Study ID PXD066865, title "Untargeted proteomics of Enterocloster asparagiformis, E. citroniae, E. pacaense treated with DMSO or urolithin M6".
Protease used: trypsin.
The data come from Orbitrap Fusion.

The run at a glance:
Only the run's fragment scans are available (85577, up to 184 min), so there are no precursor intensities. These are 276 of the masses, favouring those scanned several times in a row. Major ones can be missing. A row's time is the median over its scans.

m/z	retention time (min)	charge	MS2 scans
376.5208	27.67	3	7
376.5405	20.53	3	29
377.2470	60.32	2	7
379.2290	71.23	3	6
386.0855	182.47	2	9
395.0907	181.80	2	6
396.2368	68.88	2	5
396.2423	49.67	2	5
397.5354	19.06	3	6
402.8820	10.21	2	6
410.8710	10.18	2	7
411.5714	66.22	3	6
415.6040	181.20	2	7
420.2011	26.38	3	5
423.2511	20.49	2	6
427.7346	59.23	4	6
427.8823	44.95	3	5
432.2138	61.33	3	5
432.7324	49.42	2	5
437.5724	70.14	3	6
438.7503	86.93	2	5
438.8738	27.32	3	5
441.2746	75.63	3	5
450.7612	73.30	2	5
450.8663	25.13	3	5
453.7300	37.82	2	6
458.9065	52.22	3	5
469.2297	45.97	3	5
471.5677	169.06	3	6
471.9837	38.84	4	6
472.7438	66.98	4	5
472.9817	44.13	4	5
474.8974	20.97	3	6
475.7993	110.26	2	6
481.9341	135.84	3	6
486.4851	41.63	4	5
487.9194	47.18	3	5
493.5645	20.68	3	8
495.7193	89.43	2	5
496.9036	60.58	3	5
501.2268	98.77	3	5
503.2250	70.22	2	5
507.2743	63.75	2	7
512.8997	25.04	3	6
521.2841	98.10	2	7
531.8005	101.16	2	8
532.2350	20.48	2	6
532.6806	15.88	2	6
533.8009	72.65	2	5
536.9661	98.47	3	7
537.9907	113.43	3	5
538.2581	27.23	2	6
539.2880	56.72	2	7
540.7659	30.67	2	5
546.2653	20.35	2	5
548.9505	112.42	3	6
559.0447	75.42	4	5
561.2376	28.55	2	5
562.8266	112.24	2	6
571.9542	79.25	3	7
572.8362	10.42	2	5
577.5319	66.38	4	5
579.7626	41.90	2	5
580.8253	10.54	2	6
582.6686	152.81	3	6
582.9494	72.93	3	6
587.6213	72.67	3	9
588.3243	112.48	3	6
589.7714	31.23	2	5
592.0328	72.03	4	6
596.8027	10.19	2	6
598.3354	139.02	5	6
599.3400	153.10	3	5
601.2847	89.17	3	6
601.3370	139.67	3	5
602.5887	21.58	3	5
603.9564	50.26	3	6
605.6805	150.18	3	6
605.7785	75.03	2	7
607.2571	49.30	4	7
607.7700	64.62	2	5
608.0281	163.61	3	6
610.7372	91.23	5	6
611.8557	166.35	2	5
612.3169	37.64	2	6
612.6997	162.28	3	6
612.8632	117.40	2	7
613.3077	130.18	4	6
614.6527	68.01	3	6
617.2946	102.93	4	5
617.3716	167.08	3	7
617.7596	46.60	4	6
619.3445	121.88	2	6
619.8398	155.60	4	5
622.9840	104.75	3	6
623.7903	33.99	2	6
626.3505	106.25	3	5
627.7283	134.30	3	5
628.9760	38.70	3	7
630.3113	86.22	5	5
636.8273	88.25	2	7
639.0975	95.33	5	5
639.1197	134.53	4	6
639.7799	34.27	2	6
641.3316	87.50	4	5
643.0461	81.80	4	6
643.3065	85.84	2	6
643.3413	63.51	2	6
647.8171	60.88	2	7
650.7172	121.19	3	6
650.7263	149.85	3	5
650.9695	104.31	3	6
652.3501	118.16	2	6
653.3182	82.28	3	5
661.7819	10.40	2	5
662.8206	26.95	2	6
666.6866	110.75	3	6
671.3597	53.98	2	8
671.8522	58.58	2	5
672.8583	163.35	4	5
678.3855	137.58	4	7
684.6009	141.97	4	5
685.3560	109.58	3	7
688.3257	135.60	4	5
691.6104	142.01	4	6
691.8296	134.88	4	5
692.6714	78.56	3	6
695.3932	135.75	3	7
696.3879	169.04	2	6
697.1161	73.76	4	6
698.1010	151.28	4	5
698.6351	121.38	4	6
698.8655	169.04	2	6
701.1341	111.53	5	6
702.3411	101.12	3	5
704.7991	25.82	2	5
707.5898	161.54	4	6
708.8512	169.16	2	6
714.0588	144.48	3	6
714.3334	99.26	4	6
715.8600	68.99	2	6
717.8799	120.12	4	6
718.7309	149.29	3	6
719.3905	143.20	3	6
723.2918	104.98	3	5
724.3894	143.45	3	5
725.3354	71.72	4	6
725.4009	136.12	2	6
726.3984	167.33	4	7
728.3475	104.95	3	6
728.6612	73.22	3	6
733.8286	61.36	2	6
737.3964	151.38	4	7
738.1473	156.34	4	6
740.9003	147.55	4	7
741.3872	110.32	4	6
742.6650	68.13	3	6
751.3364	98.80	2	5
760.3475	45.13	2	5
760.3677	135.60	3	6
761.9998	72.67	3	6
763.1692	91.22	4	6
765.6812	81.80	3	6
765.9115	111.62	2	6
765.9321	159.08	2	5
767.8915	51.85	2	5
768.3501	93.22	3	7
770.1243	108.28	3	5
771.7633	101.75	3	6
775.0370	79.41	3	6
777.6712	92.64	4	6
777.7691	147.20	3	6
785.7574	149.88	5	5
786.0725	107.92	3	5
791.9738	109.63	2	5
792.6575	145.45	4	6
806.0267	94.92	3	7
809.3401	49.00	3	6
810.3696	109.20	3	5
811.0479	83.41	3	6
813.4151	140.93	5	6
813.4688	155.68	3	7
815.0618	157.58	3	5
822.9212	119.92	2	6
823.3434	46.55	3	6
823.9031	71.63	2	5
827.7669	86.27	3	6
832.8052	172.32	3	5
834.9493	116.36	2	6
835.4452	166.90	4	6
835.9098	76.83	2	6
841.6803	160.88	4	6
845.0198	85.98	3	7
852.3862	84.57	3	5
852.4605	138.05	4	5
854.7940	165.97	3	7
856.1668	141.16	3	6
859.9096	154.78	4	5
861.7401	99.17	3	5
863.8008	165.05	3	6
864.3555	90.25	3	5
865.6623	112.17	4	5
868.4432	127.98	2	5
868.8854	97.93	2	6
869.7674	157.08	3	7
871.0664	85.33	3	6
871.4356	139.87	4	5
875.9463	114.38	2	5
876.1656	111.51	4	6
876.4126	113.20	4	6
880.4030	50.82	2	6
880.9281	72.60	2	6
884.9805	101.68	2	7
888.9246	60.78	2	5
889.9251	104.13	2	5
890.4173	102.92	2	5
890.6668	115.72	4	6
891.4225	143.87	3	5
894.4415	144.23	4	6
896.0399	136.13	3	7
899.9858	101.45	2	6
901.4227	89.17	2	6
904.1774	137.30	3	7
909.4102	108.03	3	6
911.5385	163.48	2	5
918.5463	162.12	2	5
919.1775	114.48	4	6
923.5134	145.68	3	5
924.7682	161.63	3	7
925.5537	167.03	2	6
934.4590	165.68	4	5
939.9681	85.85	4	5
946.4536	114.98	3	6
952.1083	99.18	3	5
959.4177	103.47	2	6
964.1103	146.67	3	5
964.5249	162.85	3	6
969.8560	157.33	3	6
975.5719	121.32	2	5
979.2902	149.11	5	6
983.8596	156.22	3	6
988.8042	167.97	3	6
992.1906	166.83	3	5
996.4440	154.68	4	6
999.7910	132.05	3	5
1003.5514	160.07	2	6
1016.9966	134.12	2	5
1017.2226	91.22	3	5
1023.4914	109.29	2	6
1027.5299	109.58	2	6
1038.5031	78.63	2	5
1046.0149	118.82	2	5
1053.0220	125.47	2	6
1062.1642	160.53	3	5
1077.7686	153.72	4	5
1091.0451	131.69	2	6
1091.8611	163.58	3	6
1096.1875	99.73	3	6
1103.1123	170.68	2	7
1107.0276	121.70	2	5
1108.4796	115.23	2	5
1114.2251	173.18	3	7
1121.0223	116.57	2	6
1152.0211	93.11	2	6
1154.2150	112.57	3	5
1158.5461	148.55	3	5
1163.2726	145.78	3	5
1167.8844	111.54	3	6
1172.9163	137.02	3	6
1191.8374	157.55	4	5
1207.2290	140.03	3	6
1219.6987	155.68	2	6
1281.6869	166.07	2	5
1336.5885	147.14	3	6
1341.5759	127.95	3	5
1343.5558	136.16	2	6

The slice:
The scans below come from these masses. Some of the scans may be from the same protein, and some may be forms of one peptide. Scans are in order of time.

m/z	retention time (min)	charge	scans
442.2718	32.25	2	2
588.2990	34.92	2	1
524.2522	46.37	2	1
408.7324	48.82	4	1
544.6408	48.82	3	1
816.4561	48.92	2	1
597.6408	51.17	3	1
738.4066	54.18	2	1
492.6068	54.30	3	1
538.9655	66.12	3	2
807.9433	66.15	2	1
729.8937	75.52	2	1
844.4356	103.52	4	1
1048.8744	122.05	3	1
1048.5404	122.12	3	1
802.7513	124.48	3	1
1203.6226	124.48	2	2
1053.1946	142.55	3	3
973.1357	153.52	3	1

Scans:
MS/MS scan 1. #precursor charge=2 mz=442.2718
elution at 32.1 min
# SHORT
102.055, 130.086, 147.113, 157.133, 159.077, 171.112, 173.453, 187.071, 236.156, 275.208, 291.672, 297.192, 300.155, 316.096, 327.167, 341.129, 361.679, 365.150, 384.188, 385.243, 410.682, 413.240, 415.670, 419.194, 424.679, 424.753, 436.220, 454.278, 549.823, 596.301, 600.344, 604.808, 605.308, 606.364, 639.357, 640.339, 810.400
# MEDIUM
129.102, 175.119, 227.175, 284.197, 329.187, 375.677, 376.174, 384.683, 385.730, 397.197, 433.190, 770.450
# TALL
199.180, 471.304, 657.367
Annotated peaks: y1 175.119; y4 471.304; y4++ 236.156; y5 600.344; y6 657.367; y6++ 329.187; y7 770.450; y7++ 385.730; b2 227.175; b3 284.197; b4 413.240; y4-NH3 454.278; y5-H2O++ 291.672; y6-H2O 639.357; y6-NH3 640.339; a2 199.180; a4 385.243; GE-CO internal 159.077; IG internal 171.112; GE internal 187.071; PAK internal 297.192; IGE internal 300.155; immonium E 102.055
Peptide call: LIGEPAKR
ID confidence: 0.99
Source protein: Chaperone protein DnaK (dnaK, A0A3E2VLI7, Enterocloster citroniae)

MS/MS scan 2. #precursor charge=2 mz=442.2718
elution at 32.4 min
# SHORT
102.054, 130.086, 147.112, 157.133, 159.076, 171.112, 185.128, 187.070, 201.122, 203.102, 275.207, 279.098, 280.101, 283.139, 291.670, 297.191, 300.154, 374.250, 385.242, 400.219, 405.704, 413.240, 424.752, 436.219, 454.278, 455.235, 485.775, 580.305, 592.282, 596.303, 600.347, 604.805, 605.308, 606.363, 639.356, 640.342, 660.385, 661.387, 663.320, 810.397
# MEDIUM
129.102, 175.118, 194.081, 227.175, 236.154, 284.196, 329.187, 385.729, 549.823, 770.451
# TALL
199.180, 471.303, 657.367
Same precursor as scan 1 and at about the same time. The peaks in common include scan 1's y1, y4, y4++, y5, y6, y6++, y7 and y7++.
Annotated peaks: y1 175.118; y3 374.250; y4 471.303; y4++ 236.154; y5 600.347; y6 657.367; y6++ 329.187; y7 770.451; y7++ 385.729; b2 227.175; b3 284.196; b4 413.240; y4-NH3 454.278; y5-H2O++ 291.670; y6-H2O 639.356; y6-NH3 640.342; a2 199.180; a4 385.242; GE-CO internal 159.076; IG internal 171.112; GE internal 187.070; PAK internal 297.191; IGE internal 300.154; immonium E 102.054
Peptide call: LIGEPAKR
ID confidence: 0.99
Source protein: Chaperone protein DnaK (dnaK, A0A3E2VLI7, Enterocloster citroniae)

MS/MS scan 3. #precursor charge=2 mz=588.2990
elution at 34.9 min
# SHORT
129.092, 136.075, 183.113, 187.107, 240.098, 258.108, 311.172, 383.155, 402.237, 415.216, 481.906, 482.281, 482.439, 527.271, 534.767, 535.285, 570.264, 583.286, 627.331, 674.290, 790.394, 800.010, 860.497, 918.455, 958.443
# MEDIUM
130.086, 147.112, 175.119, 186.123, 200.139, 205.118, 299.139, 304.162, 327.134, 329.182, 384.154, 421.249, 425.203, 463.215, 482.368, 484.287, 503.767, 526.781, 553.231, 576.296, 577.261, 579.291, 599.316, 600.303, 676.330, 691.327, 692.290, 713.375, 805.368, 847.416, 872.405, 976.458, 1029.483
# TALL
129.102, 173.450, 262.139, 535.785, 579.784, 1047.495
Annotated peaks: y1 147.112; y2 262.139; y4 463.215; y5 576.296; y6 691.327; y7 790.394; y8 847.416; y9 976.458; y10 1047.495; b2 200.139; b3 329.182; b6 600.303; b7 713.375; b10 1029.483; y1-H2O 129.102; y1-NH3 130.086; y9-H2O 958.443; b2-NH3 183.113; b3-H2O 311.172; p-H2O++ 579.291; p-NH3++ 579.784; AEG-H2O internal 240.098; AEG internal 258.108; VDLS internal 415.216
Peptide call: KAEGVDLSNDK
ID confidence: 0.99
Source protein: a variant or close relative of Chaperone protein DnaK (dnaK, A0A3E2VLI7, Enterocloster citroniae)

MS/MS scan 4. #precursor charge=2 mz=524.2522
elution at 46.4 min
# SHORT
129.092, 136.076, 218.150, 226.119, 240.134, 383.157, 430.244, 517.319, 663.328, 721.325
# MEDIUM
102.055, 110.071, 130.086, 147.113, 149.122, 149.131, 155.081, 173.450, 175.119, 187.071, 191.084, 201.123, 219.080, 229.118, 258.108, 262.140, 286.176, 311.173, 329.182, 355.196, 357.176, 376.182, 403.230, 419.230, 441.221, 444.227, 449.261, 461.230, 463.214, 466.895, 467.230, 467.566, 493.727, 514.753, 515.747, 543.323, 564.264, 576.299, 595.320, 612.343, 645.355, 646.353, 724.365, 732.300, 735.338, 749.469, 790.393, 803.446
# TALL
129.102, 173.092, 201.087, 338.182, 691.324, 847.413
Against scan 3, this peptide measures about 128.09 Da lighter. Recurring here: scan 3's y1, y2, y4, y5, y6, y7 and y8. Shifted by that mass: that scan's b3 to 201.087 (b2 here).
Annotated peaks: y1 147.113; y2 262.140; y3 376.182; y4 463.214; y5 576.299; y6 691.324; y7 790.393; y8 847.413; b2 201.087; b3 258.108; b4 357.176; y1-H2O 129.102; y1-NH3 130.086; a2 173.092; a4 329.182; EG internal 187.071; LS internal 201.123; DL internal 229.118; immonium E 102.055
Peptide call: AEGVDLSNDK
ID confidence: 0.99
Source protein: a variant or close relative of Chaperone protein DnaK (dnaK, A0A3E2VLI7, Enterocloster citroniae)

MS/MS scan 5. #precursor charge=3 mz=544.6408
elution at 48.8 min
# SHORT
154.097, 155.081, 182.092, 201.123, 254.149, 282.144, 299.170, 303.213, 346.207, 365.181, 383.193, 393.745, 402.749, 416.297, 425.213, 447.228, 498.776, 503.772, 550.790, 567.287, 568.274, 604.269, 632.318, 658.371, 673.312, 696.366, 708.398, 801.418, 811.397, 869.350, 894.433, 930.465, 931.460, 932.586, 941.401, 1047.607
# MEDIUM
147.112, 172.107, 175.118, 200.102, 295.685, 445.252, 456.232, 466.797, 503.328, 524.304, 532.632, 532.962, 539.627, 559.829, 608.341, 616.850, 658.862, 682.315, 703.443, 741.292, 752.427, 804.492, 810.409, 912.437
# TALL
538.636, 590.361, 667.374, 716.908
Annotated peaks: y1 175.118; y2 303.213; y3 416.297; y4 503.328; y5 590.361; y5++ 295.685; y6 703.443; y7 804.492; y7++ 402.749; y8 932.586; y8++ 466.797; y9 1047.607; y10++ 559.829; y11++ 616.850; y12++ 667.374; y12+++ 445.252; y13++ 716.908; y14++ 752.427; b2 200.102; b3 299.170; y7-H2O++ 393.745; y11-NH3++ 608.341; y12-H2O++ 658.371; y12-NH3++ 658.862; y13-NH3++ 708.398; b2-H2O 182.092; b3-NH3 282.144; b4-NH3 383.193; b6-H2O 567.287; b6-NH3 568.274; b7-H2O 682.315; b8-H2O 810.409; b8-NH3 811.397; b9-NH3 912.437; b9-H2O++ 456.232; a2 172.107; p-H2O+++ 538.636; VT internal 201.123
Peptide call: QAVTNADKTISSIKR
ID confidence: 0.99
Source protein: Chaperone protein DnaK (dnaK, A0A3E2VLI7, Enterocloster citroniae)

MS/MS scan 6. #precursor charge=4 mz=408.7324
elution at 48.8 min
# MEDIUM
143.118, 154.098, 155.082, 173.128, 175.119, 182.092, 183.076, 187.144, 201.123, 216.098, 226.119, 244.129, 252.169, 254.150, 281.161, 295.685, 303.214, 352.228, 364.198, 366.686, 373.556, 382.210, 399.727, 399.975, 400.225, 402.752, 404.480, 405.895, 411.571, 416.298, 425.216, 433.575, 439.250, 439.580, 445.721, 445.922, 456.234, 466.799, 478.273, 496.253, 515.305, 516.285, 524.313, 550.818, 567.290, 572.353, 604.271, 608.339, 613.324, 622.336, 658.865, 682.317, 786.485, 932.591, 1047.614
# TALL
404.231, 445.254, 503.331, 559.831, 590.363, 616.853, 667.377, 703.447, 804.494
The same neutral mass as scan 5, at another charge and at about the same time. The peaks in common include that scan's y7++, y8, y8++, y9, y10++, y11++, y12++ and y12+++.
Annotated peaks: y1 175.119; y2 303.214; y3 416.298; y4 503.331; y4++ 252.169; y5 590.363; y5++ 295.685; y6 703.447; y6++ 352.228; y7 804.494; y7++ 402.752; y8 932.591; y8++ 466.799; y9 1047.614; y9++ 524.313; y10++ 559.831; y10+++ 373.556; y11++ 616.853; y11+++ 411.571; y12++ 667.377; y12+++ 445.254; y13+++ 478.273; y5-H2O 572.353; y7-H2O 786.485; y9-H2O++ 515.305; y11-NH3++ 608.339; y12-NH3++ 658.865; b2-H2O 182.092; b2-NH3 183.076; b3-H2O 281.161; b4-H2O 382.210; b5-H2O 496.253; b6-H2O 567.290; b7-H2O 682.317; b9-H2O++ 456.234; p-H2O++++ 404.231; p-NH3++++ 404.480; VT-CO internal 173.128; VT internal 201.123; TN internal 216.098; DK internal 244.129
Peptide call: QAVTNADKTISSIKR
ID confidence: 0.99
Source protein: Chaperone protein DnaK (dnaK, A0A3E2VLI7, Enterocloster citroniae)

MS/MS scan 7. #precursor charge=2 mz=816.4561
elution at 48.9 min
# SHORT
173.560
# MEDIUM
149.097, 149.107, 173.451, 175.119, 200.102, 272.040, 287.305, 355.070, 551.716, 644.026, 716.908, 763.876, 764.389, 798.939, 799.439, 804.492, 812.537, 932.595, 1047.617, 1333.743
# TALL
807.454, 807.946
The same neutral mass as scan 6, in a different charge state and at about the same time. Shared peaks include that scan's y1, y7, y8 and y9.
Annotated peaks: y1 175.119; y7 804.492; y8 932.595; y9 1047.617; y12 1333.743; y13++ 716.908; b2 200.102; p-H2O++ 807.454; p-NH3++ 807.946
Peptide call: QAVTNADKTISSIKR
ID confidence: 0.90
Source protein: Chaperone protein DnaK (dnaK, A0A3E2VLI7, Enterocloster citroniae)

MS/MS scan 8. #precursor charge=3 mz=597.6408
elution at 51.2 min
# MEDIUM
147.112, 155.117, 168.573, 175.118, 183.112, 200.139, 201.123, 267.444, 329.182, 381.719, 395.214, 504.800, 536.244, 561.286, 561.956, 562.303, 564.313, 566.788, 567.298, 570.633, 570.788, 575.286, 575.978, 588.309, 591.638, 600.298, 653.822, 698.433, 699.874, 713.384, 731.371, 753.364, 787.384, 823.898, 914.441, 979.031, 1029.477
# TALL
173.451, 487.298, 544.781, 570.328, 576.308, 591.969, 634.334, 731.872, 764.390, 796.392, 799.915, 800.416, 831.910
Against scan 3, the neutral mass is about 615.32 Da heavier. Recurring here: scan 3's b2, b3, b6, b7 and b10.
Annotated peaks: y1 175.118; y4 487.298; y5 634.334; y6++ 381.719; y11++ 653.822; y13++ 731.872; y14++ 796.392; y15++ 831.910; b2 200.139; b3 329.182; b6 600.298; b7 713.384; b8 800.416; b9 914.441; b10 1029.477; y6-CH4SO 698.433; y13-CH4SO++ 699.874; y14-CH4SO++ 764.390; y14-H2O++ 787.384; y15-CH4SO++ 799.915; b2-NH3 183.112; b11-NH3++ 570.788; p-CH4SO+++ 576.308; p-H2O+++ 591.638; p-NH3+++ 591.969; LS internal 201.123
Peptide call: KAEGVDLSNDKM[Oxidation]ALQR
ID confidence: 0.99
Source protein: a variant or close relative of Chaperone protein DnaK (dnaK, A0A3E2VLI7, Enterocloster citroniae)

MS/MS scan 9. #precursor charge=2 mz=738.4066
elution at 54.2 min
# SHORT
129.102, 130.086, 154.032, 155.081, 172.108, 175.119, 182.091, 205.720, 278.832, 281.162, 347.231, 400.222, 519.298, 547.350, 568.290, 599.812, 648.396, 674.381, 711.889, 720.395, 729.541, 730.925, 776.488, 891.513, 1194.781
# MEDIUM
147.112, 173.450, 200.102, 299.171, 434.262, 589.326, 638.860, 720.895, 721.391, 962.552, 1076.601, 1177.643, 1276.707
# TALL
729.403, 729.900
Relative to scan 7, the neutral mass is about 156.10 Da lighter. Recurring here: that scan's b2. Shifted by that mass, divided by the ion's charge: scan 7's y7 to 648.396 (y6 here), y8 to 776.488 (y7 here), y9 to 891.513 (y8 here), y12 to 1177.643 (y11 here), y13++ to 638.860 (y12++ here).
Annotated peaks: y1 147.112; y3 347.231; y4 434.262; y5 547.350; y6 648.396; y7 776.488; y8 891.513; y9 962.552; y10 1076.601; y11 1177.643; y11++ 589.326; y12 1276.707; y12++ 638.860; y13++ 674.381; b2 200.102; b3 299.171; b4 400.222; y1-H2O 129.102; y1-NH3 130.086; b2-H2O 182.091; b3-H2O 281.162; b12-H2O++ 599.812; a2 172.108; p-H2O++ 729.403; p-NH3++ 729.900
Peptide call: QAVTNADKTISSIK
ID confidence: 0.99
Source protein: Chaperone protein DnaK (dnaK, A0A3E2VLI7, Enterocloster citroniae)

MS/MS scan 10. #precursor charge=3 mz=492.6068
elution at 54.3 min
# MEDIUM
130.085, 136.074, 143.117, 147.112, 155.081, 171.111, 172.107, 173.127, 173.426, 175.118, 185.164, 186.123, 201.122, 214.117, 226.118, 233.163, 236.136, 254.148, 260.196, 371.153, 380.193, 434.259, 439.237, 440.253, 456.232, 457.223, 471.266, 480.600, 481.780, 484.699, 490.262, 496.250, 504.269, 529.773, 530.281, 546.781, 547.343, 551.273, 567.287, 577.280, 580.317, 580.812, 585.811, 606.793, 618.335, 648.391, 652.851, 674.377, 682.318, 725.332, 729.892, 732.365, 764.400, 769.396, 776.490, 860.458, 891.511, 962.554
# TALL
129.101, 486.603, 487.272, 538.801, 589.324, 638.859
The same neutral mass as scan 9, in a different charge state and at about the same time. The peaks in common include scan 9's y5, y6, y7, y8, y9, y11++, y12++ and y13++.
Annotated peaks: y1 147.112; y2 260.196; y4 434.259; y5 547.343; y6 648.391; y7 776.490; y8 891.511; y9 962.554; y9++ 481.780; y10++ 538.801; y11++ 589.324; y12++ 638.859; y13++ 674.377; y1-H2O 129.101; y1-NH3 130.085; y10-NH3++ 530.281; y11-H2O++ 580.317; y11-NH3++ 580.812; b5-H2O 496.250; b6-H2O 567.287; b7-H2O 682.318; b9-H2O++ 456.232; a2 172.107; p-H2O+++ 486.603; AV-CO internal 143.117; AV internal 171.111; VT-CO internal 173.127; VT internal 201.122
Peptide call: QAVTNADKTISSIK
ID confidence: 0.99
Source protein: Chaperone protein DnaK (dnaK, A0A3E2VLI7, Enterocloster citroniae)
Probably co-isolated: TFRPTEKFPQAR [z=3] - y1 175.118; y4 471.266; y5 618.335; b6 732.365; b7 860.458

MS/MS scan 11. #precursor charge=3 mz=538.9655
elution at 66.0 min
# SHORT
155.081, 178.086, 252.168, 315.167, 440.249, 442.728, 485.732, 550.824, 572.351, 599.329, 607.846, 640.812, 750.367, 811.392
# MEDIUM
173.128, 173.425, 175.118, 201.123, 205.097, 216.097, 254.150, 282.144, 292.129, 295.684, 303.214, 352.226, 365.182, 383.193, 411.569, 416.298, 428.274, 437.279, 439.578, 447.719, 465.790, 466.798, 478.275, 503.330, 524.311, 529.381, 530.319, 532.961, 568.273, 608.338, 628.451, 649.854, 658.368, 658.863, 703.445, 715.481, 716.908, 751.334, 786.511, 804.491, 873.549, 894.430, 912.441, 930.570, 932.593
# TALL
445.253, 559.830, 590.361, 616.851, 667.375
Compared with scan 7, this peptide measures about 17.02 Da lighter. Shared peaks include scan 7's y1, y7, y8 and y13++.
Annotated peaks: y1 175.118; y2 303.214; y3 416.298; y4 503.330; y4++ 252.168; y5 590.361; y5++ 295.684; y6 703.445; y6++ 352.226; y7 804.491; y8 932.593; y8++ 466.798; y9++ 524.311; y10++ 559.830; y11++ 616.851; y12++ 667.375; y12+++ 445.253; y13++ 716.908; y13+++ 478.275; b3 282.144; b4 383.193; b6 568.273; b8 811.392; b9 912.441; y5-H2O 572.351; y10-H2O++ 550.824; y11-H2O++ 607.846; y11-NH3++ 608.338; y12-H2O++ 658.368; y12-NH3++ 658.863; b4-H2O 365.182; b9-H2O 894.430; b9-H2O++ 447.719; a2 155.081; a3 254.150; p-H2O+++ 532.961; VT-CO internal 173.128; VT internal 201.123; TN internal 216.097; VTN internal 315.167
Peptide call: [Gln->pyro-Glu]-QAVTNADKTISSIKR
ID confidence: 0.99
Source protein: Chaperone protein DnaK (dnaK, A0A3E2VLI7, Enterocloster citroniae)

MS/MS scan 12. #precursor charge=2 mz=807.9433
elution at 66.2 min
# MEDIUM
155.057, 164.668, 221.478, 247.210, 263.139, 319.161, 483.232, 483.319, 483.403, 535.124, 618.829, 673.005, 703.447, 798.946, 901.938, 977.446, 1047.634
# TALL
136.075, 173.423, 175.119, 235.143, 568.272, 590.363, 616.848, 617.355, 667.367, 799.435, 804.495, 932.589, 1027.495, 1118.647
The same neutral mass as scan 11, at another charge and at about the same time. The peaks in common include that scan's b6, y1, y5, y6, y7, y8, y11++ and y12++.
Annotated peaks: y1 175.119; y5 590.363; y6 703.447; y7 804.495; y8 932.589; y10 1118.647; y11++ 616.848; y12++ 667.367; b6 568.272; p-H2O++ 798.946; p-NH3++ 799.435; y11++ 13C 617.355
Peptide call: [Gln->pyro-Glu]-QAVTNADKTISSIKR
ID confidence: 0.99
Source protein: Chaperone protein DnaK (dnaK, A0A3E2VLI7, Enterocloster citroniae)

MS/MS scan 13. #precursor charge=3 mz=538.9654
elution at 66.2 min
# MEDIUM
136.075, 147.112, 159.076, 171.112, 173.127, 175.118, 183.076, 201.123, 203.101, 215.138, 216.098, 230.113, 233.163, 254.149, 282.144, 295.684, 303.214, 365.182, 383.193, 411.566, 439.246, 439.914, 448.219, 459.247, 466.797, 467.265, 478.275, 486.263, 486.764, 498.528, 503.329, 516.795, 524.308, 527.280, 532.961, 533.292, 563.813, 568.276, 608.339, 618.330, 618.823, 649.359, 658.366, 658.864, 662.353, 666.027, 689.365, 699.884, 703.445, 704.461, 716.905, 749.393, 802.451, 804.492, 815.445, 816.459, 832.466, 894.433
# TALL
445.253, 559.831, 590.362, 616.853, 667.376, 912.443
The same precursor as scan 11 and at about the same time. The peaks in common include that scan's y8++, y9++, y10++, y11++, y12++, y12+++, y13++ and y13+++.
Annotated peaks: y1 175.118; y2 303.214; y4 503.329; y5 590.362; y5++ 295.684; y6 703.445; y7 804.492; y8++ 466.797; y9++ 524.308; y10++ 559.831; y11++ 616.853; y12++ 667.376; y12+++ 445.253; y13++ 716.905; y13+++ 478.275; b2 183.076; b3 282.144; b4 383.193; b6 568.276; b9 912.443; y11-NH3++ 608.339; y12-H2O++ 658.366; y12-NH3++ 658.864; b4-H2O 365.182; b9-H2O 894.433; a3 254.149; p-H2O+++ 532.961; p-NH3+++ 533.292; AV internal 171.112; VT-CO internal 173.127; VT internal 201.123; TI internal 215.138; TN internal 216.098
Peptide call: [Gln->pyro-Glu]-QAVTNADKTISSIKR
ID confidence: 0.99
Source protein: Chaperone protein DnaK (dnaK, A0A3E2VLI7, Enterocloster citroniae)

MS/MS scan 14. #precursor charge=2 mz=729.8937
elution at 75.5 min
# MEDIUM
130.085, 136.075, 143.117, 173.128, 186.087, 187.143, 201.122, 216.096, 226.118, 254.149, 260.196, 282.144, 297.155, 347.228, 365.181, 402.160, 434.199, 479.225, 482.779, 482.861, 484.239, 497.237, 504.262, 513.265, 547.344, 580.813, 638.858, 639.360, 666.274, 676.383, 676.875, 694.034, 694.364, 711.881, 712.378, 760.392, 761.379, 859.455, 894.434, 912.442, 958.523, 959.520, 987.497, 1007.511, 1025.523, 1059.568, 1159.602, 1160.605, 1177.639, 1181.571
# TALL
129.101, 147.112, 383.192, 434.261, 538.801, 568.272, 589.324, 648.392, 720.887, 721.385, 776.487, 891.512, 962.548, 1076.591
Against scan 10, the neutral mass is about 17.03 Da lighter. Shared peaks include scan 10's y5, y6, y7, y8, y9, y10++, y11++ and y12++.
Annotated peaks: y1 147.112; y2 260.196; y3 347.228; y4 434.261; y5 547.344; y6 648.392; y7 776.487; y8 891.512; y9 962.548; y10 1076.591; y10++ 538.801; y11 1177.639; y11++ 589.324; y12++ 638.858; b3 282.144; b4 383.192; b5 497.237; b6 568.272; b9 912.442; b10 1025.523; b10++ 513.265; y1-H2O 129.101; y1-NH3 130.085; y10-NH3 1059.568; y11-NH3 1160.605; y11-NH3++ 580.813; b4-H2O 365.181; b5-H2O 479.225; b7-NH3 666.274; b9-H2O 894.434; b10-H2O 1007.511; b10-H2O++ 504.262; b12-H2O 1181.571; a3 254.149; p-H2O++ 720.887; p-NH3++ 721.385; VT-CO internal 173.128; NA internal 186.087; VT internal 201.122; TN internal 216.096; TNAD internal 402.160; y12++ 13C 639.360
Peptide call: [Gln->pyro-Glu]-QAVTNADKTISSIK
ID confidence: 0.99
Source protein: Chaperone protein DnaK (dnaK, A0A3E2VLI7, Enterocloster citroniae)

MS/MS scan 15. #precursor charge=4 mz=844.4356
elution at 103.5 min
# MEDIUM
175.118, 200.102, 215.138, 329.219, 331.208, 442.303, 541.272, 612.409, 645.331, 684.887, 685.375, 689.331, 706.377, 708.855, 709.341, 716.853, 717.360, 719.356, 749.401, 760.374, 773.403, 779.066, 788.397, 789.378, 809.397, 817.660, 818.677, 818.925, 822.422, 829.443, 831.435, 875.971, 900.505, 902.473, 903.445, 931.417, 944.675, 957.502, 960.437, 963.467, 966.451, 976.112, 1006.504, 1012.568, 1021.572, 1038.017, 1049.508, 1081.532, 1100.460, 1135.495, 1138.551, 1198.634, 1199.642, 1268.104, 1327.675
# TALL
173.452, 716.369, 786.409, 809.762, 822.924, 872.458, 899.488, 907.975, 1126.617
Annotated peaks: y1 175.118; y3 331.208; y6 645.331; y7 716.369; y8 829.443; y11 1126.617; y14++ 684.887; y15++ 749.401; y16++ 822.924; y17++ 872.458; y18++ 907.975; y19++ 957.502; y20++ 1038.017; y21++ 1081.532; y22++ 1138.551; y25++ 1268.104; b3 329.219; b4 442.303; b6 612.409; y18-CH4SO++ 875.971
Peptide call: SKIIGIDLGTTNSC[+58.0055]VAVM[+15.9949]EGGKPTVIANAEGVR
ID confidence: 0.90
Source protein: Chaperone protein DnaK (dnaK, A0A3E2VLI7, Enterocloster citroniae)

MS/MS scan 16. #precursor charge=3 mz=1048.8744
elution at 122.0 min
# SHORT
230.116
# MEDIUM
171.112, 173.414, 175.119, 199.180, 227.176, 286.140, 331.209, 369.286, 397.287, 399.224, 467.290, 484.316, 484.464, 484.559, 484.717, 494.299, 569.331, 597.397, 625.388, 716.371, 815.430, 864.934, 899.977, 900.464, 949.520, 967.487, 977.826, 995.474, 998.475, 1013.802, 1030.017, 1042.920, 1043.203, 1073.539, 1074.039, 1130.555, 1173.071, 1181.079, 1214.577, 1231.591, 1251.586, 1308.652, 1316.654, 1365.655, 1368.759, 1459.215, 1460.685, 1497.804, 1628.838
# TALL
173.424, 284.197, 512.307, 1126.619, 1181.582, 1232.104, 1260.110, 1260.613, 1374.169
Annotated peaks: y1 175.119; y3 331.209; y7 716.371; y11 1126.619; y14 1368.759; y15 1497.804; y16 1628.838; y18++ 899.977; y19++ 949.520; y20++ 1030.017; y21++ 1073.539; y22++ 1130.555; y23++ 1181.079; y24++ 1231.591; y25++ 1260.110; y26++ 1316.654; y27++ 1374.169; y29++ 1459.215; b2 227.176; b3 284.197; b5 512.307; b6 625.388; y25-NH3++ 1251.586; y27-NH3++ 1365.655; b5-H2O 494.299; a2 199.180; a5 484.316; a6 597.397; IG internal 171.112; GID internal 286.140; IGID internal 399.224; y21++ 13C 1074.039; y23++ 13C 1181.582; y25++ 13C 1260.613
Peptide call: IIGIDLGTTNSC[+58.0055]VAVMEGGKPTVIANAEGVR with an M+1 precursor
ID confidence: 0.90
Source protein: Chaperone protein DnaK (dnaK, A0A3E2VLI7, Enterocloster citroniae)

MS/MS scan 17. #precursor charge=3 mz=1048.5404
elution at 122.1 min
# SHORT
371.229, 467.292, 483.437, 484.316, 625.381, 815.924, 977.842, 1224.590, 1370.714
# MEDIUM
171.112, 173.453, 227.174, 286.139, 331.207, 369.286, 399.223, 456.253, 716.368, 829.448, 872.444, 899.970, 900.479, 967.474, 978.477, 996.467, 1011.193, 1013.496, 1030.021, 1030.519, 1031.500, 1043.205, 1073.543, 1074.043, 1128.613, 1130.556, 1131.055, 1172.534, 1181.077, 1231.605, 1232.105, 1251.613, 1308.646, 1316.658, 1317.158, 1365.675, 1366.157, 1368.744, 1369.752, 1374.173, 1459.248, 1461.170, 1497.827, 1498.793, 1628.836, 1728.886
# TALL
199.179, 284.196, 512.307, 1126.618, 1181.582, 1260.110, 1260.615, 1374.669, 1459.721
Against scan 15, this peptide measures about 231.11 Da lighter. The peaks in common include scan 15's y3, y7, y8 and y11.
Annotated peaks: y3 331.207; y7 716.368; y8 829.448; y11 1126.618; y14 1368.744; y15 1497.827; y16 1628.836; y18++ 899.970; y20++ 1030.021; y21++ 1073.543; y22++ 1130.556; y23++ 1181.077; y24++ 1231.605; y25++ 1260.110; y26++ 1316.658; y27++ 1374.173; y29++ 1459.248; b2 227.174; b3 284.196; b5 512.307; b6 625.381; y9-NH3++ 456.253; y25-NH3++ 1251.613; y27-NH3++ 1365.675; a2 199.179; IG internal 171.112; GID internal 286.139; IGID internal 399.223; y18++ 13C 900.479; y20++ 13C 1030.519; y22++ 13C 1131.055; y23++ 13C 1181.582; y24++ 13C 1232.105; y25++ 13C 1260.615; y26++ 13C 1317.158; y14 13C 1369.752
Peptide call: IIGIDLGTTNSC[+58.0055]VAVMEGGKPTVIANAEGVR
ID confidence: 0.90
Source protein: Chaperone protein DnaK (dnaK, A0A3E2VLI7, Enterocloster citroniae)

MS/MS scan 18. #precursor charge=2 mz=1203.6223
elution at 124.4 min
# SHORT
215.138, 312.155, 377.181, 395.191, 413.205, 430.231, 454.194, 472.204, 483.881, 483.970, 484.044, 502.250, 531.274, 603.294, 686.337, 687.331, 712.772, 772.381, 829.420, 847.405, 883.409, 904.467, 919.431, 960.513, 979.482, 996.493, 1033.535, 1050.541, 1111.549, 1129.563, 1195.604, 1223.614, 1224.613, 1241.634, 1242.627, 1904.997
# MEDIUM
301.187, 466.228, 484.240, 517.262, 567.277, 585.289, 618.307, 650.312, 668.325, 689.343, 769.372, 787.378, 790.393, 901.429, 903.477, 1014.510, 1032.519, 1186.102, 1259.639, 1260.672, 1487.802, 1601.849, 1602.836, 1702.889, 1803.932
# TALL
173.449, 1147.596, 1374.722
Annotated peaks: y3 301.187; y4 430.231; y5 517.262; y6 618.307; y7 689.343; y8 790.393; y9 903.477; y10 1050.541; y11 1147.596; y12 1260.672; y13 1374.722; y14 1487.802; y15 1601.849; y16 1702.889; y17 1803.932; y18 1904.997; b5 502.250; b6 603.294; b9 919.431; b10 1032.519; b12 1259.639; y8-H2O 772.381; y10-NH3 1033.535; b3-H2O 312.155; b4-H2O 413.205; b5-H2O 484.240; b6-H2O 585.289; b7-H2O 686.337; b8-H2O 787.378; b9-H2O 901.429; b10-H2O 1014.510; b12-H2O 1241.634; b12-NH3 1242.627; a2 215.138
Peptide call: ELSTATTTNINLPFITATSEGPK
ID confidence: 0.99
Source protein: a variant or close relative of Chaperone protein DnaK (dnaK, A0A3E2VLI7, Enterocloster citroniae)

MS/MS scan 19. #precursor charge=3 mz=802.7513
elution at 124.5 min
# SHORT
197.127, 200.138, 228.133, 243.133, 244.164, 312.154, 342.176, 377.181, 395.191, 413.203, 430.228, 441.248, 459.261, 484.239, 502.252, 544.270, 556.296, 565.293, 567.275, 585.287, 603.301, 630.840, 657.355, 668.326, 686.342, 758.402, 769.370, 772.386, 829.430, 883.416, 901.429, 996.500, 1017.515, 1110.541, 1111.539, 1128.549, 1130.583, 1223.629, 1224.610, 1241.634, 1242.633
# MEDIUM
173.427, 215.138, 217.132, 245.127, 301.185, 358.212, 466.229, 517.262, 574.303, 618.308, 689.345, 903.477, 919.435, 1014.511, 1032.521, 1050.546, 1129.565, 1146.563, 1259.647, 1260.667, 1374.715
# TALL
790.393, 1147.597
The same neutral mass as scan 18, at another charge and at about the same time. The peaks in common include that scan's y5, y6, y7, y8, y9, y10, y11 and y13.
Annotated peaks: y2 244.164; y3 301.185; y4 430.228; y5 517.262; y6 618.308; y7 689.345; y8 790.393; y9 903.477; y10 1050.546; y11 1147.597; y11++ 574.303; y12++ 630.840; y13 1374.715; b2 243.133; b5 502.252; b6 603.301; b9 919.435; b10 1032.521; b11 1146.563; b12 1259.647; y8-H2O 772.386; y11-NH3 1130.583; y11-H2O++ 565.293; b3-H2O 312.154; b4-H2O 413.203; b5-H2O 484.239; b6-H2O 585.287; b7-H2O 686.342; b9-H2O 901.429; b10-H2O 1014.511; b11-H2O 1128.549; b12-H2O 1241.634; b12-NH3 1242.633; a2 215.138; NI-CO internal 200.138; PF-CO internal 217.132; NI internal 228.133; PF internal 245.127; NIN internal 342.176; LPF internal 358.212; PFIT internal 459.261
Peptide call: ELSTATTTNINLPFITATSEGPK
ID confidence: 0.99
Source protein: a variant or close relative of Chaperone protein DnaK (dnaK, A0A3E2VLI7, Enterocloster citroniae)

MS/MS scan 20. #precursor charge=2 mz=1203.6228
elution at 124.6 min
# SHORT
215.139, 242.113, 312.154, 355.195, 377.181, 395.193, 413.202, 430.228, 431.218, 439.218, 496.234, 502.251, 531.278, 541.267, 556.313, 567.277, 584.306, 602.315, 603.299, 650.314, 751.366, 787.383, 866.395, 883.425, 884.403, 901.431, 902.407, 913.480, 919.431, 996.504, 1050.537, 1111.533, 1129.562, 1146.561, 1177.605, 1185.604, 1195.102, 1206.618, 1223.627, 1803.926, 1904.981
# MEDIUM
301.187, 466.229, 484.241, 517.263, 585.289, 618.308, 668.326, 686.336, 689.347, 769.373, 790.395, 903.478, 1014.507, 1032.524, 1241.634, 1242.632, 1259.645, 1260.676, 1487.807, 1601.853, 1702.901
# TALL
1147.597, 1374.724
The same precursor as scan 18 and at about the same time. Shared peaks include that scan's y11, y12, y13, y14, y15, y16, y17 and y18.
Annotated peaks: y3 301.187; y4 430.228; y5 517.263; y6 618.308; y7 689.347; y8 790.395; y9 903.478; y10 1050.537; y11 1147.597; y12 1260.676; y13 1374.724; y14 1487.807; y15 1601.853; y16 1702.901; y17 1803.926; y18 1904.981; b4 431.218; b5 502.251; b6 603.299; b9 919.431; b10 1032.524; b11 1146.561; b12 1259.645; b3-H2O 312.154; b4-H2O 413.202; b5-H2O 484.241; b6-H2O 585.289; b7-H2O 686.336; b8-H2O 787.383; b9-H2O 901.431; b9-NH3 902.407; b10-H2O 1014.507; b12-H2O 1241.634; b12-NH3 1242.632; a2 215.139; p-NH3++ 1195.102
Peptide call: ELSTATTTNINLPFITATSEGPK
ID confidence: 0.99
Source protein: a variant or close relative of Chaperone protein DnaK (dnaK, A0A3E2VLI7, Enterocloster citroniae)

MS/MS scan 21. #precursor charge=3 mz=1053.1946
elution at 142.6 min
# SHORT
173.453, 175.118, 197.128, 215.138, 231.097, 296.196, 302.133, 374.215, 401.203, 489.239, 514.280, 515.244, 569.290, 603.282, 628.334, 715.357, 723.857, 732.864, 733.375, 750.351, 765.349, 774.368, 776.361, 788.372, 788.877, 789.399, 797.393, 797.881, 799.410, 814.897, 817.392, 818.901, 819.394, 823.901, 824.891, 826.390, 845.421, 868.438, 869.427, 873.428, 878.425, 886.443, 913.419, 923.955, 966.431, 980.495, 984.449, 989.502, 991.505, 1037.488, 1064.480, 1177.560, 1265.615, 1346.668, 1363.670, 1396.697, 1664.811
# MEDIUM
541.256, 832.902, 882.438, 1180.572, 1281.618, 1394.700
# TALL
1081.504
Annotated peaks: y1 175.118; y3 374.215; y4 489.239; y5 603.282; y6 750.351; y7 913.419; y8 984.449; y9 1081.504; y9++ 541.256; y10 1180.572; y11 1281.618; y12 1394.700; y23++ 1265.615; b6 628.334; b7 715.357; b8 878.425; b9 991.505; b11 1177.560; b13 1363.670; b14++ 732.864; b15++ 797.393; b16 1664.811; b16++ 832.902; b17++ 882.438; b19++ 989.502; y8-H2O 966.431; y9-NH3 1064.480; b3-NH3 296.196; b14-H2O++ 723.857; b15-H2O++ 788.372; b15-NH3++ 788.877; b16-H2O++ 823.901; b17-H2O++ 873.428; b19-H2O++ 980.495; VP internal 197.128; IT internal 215.138; TE internal 231.097; TEA internal 302.133; VTEA internal 401.203
Peptide call: LKADAESYLGESVTEAVITVPAYFNDAQR
ID confidence: 0.99
Source protein: a variant or close relative of Chaperone protein DnaK (dnaK, A0A3E2VLI7, Enterocloster citroniae)

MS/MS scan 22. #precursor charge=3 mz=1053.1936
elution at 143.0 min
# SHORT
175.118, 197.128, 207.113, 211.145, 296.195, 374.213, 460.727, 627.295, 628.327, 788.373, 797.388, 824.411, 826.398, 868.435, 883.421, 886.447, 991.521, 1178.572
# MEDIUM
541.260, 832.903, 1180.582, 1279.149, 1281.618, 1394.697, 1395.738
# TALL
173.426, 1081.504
Same precursor as scan 21 and at about the same time. The peaks in common include that scan's b16++, y1, y3, y9, y9++, y10, y11 and y12.
Annotated peaks: y1 175.118; y3 374.213; y9 1081.504; y9++ 541.260; y10 1180.582; y11 1281.618; y12 1394.697; b6 628.327; b9 991.521; b15++ 797.388; b16++ 832.903; b3-NH3 296.195; b15-H2O++ 788.373; VP internal 197.128
Peptide call: LKADAESYLGESVTEAVITVPAYFNDAQR
ID confidence: 0.90
Source protein: a variant or close relative of Chaperone protein DnaK (dnaK, A0A3E2VLI7, Enterocloster citroniae)

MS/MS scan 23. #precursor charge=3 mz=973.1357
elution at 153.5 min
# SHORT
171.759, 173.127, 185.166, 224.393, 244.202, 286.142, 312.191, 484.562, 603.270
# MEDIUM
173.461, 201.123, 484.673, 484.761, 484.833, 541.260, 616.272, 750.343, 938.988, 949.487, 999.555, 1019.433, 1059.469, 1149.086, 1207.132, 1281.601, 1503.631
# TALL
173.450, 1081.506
Annotated peaks: y9 1081.506; y9++ 541.260; y11 1281.601; b7 750.343; y17-NH3++ 938.988
Peptide call: ADAESYLGESVTEAVITVPAYFNDAQR with an M+1 precursor
ID confidence: 0.60
Source protein: a variant or close relative of Chaperone protein DnaK (dnaK, A0A3E2VLI7, Enterocloster citroniae), if the peptide is right

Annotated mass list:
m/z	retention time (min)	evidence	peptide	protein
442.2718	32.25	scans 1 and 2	LIGEPAKR	dnaK
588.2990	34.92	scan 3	KAEGVDLSNDK	a variant or close relative of dnaK
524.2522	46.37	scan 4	AEGVDLSNDK	a variant or close relative of dnaK
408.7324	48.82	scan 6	QAVTNADKTISSIKR	dnaK
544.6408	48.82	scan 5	QAVTNADKTISSIKR	dnaK
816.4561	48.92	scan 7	QAVTNADKTISSIKR	dnaK
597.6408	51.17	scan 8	KAEGVDLSNDKM[Oxidation]ALQR	a variant or close relative of dnaK
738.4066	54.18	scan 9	QAVTNADKTISSIK	dnaK
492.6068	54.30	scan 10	QAVTNADKTISSIK	dnaK
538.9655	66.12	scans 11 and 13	[Gln->pyro-Glu]-QAVTNADKTISSIKR	dnaK
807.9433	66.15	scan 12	[Gln->pyro-Glu]-QAVTNADKTISSIKR	dnaK
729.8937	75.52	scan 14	[Gln->pyro-Glu]-QAVTNADKTISSIK	dnaK
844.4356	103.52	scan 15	SKIIGIDLGTTNSC[+58.0055]VAVM[+15.9949]EGGKPTVIANAEGVR	dnaK
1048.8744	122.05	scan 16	IIGIDLGTTNSC[+58.0055]VAVMEGGKPTVIANAEGVR with an M+1 precursor	dnaK
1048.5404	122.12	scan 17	IIGIDLGTTNSC[+58.0055]VAVMEGGKPTVIANAEGVR	dnaK
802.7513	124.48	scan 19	ELSTATTTNINLPFITATSEGPK	a variant or close relative of dnaK
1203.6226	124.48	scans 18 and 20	ELSTATTTNINLPFITATSEGPK	a variant or close relative of dnaK
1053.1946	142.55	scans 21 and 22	LKADAESYLGESVTEAVITVPAYFNDAQR	a variant or close relative of dnaK
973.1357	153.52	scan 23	ADAESYLGESVTEAVITVPAYFNDAQR with an M+1 precursor (uncertain)	a variant or close relative of dnaK, if the peptide is right

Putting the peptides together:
- Scans 1, 2, 3, 4, 5, 6, 7, 8, 9, 10, 11, 12, 13, 14, 15, 16, 17, 18, 19, 20, 21 and 22: 10 peptides of Chaperone protein DnaK (dnaK, A0A3E2VLI7, Enterocloster citroniae) or of its close relatives. Scan 23 may belong here too.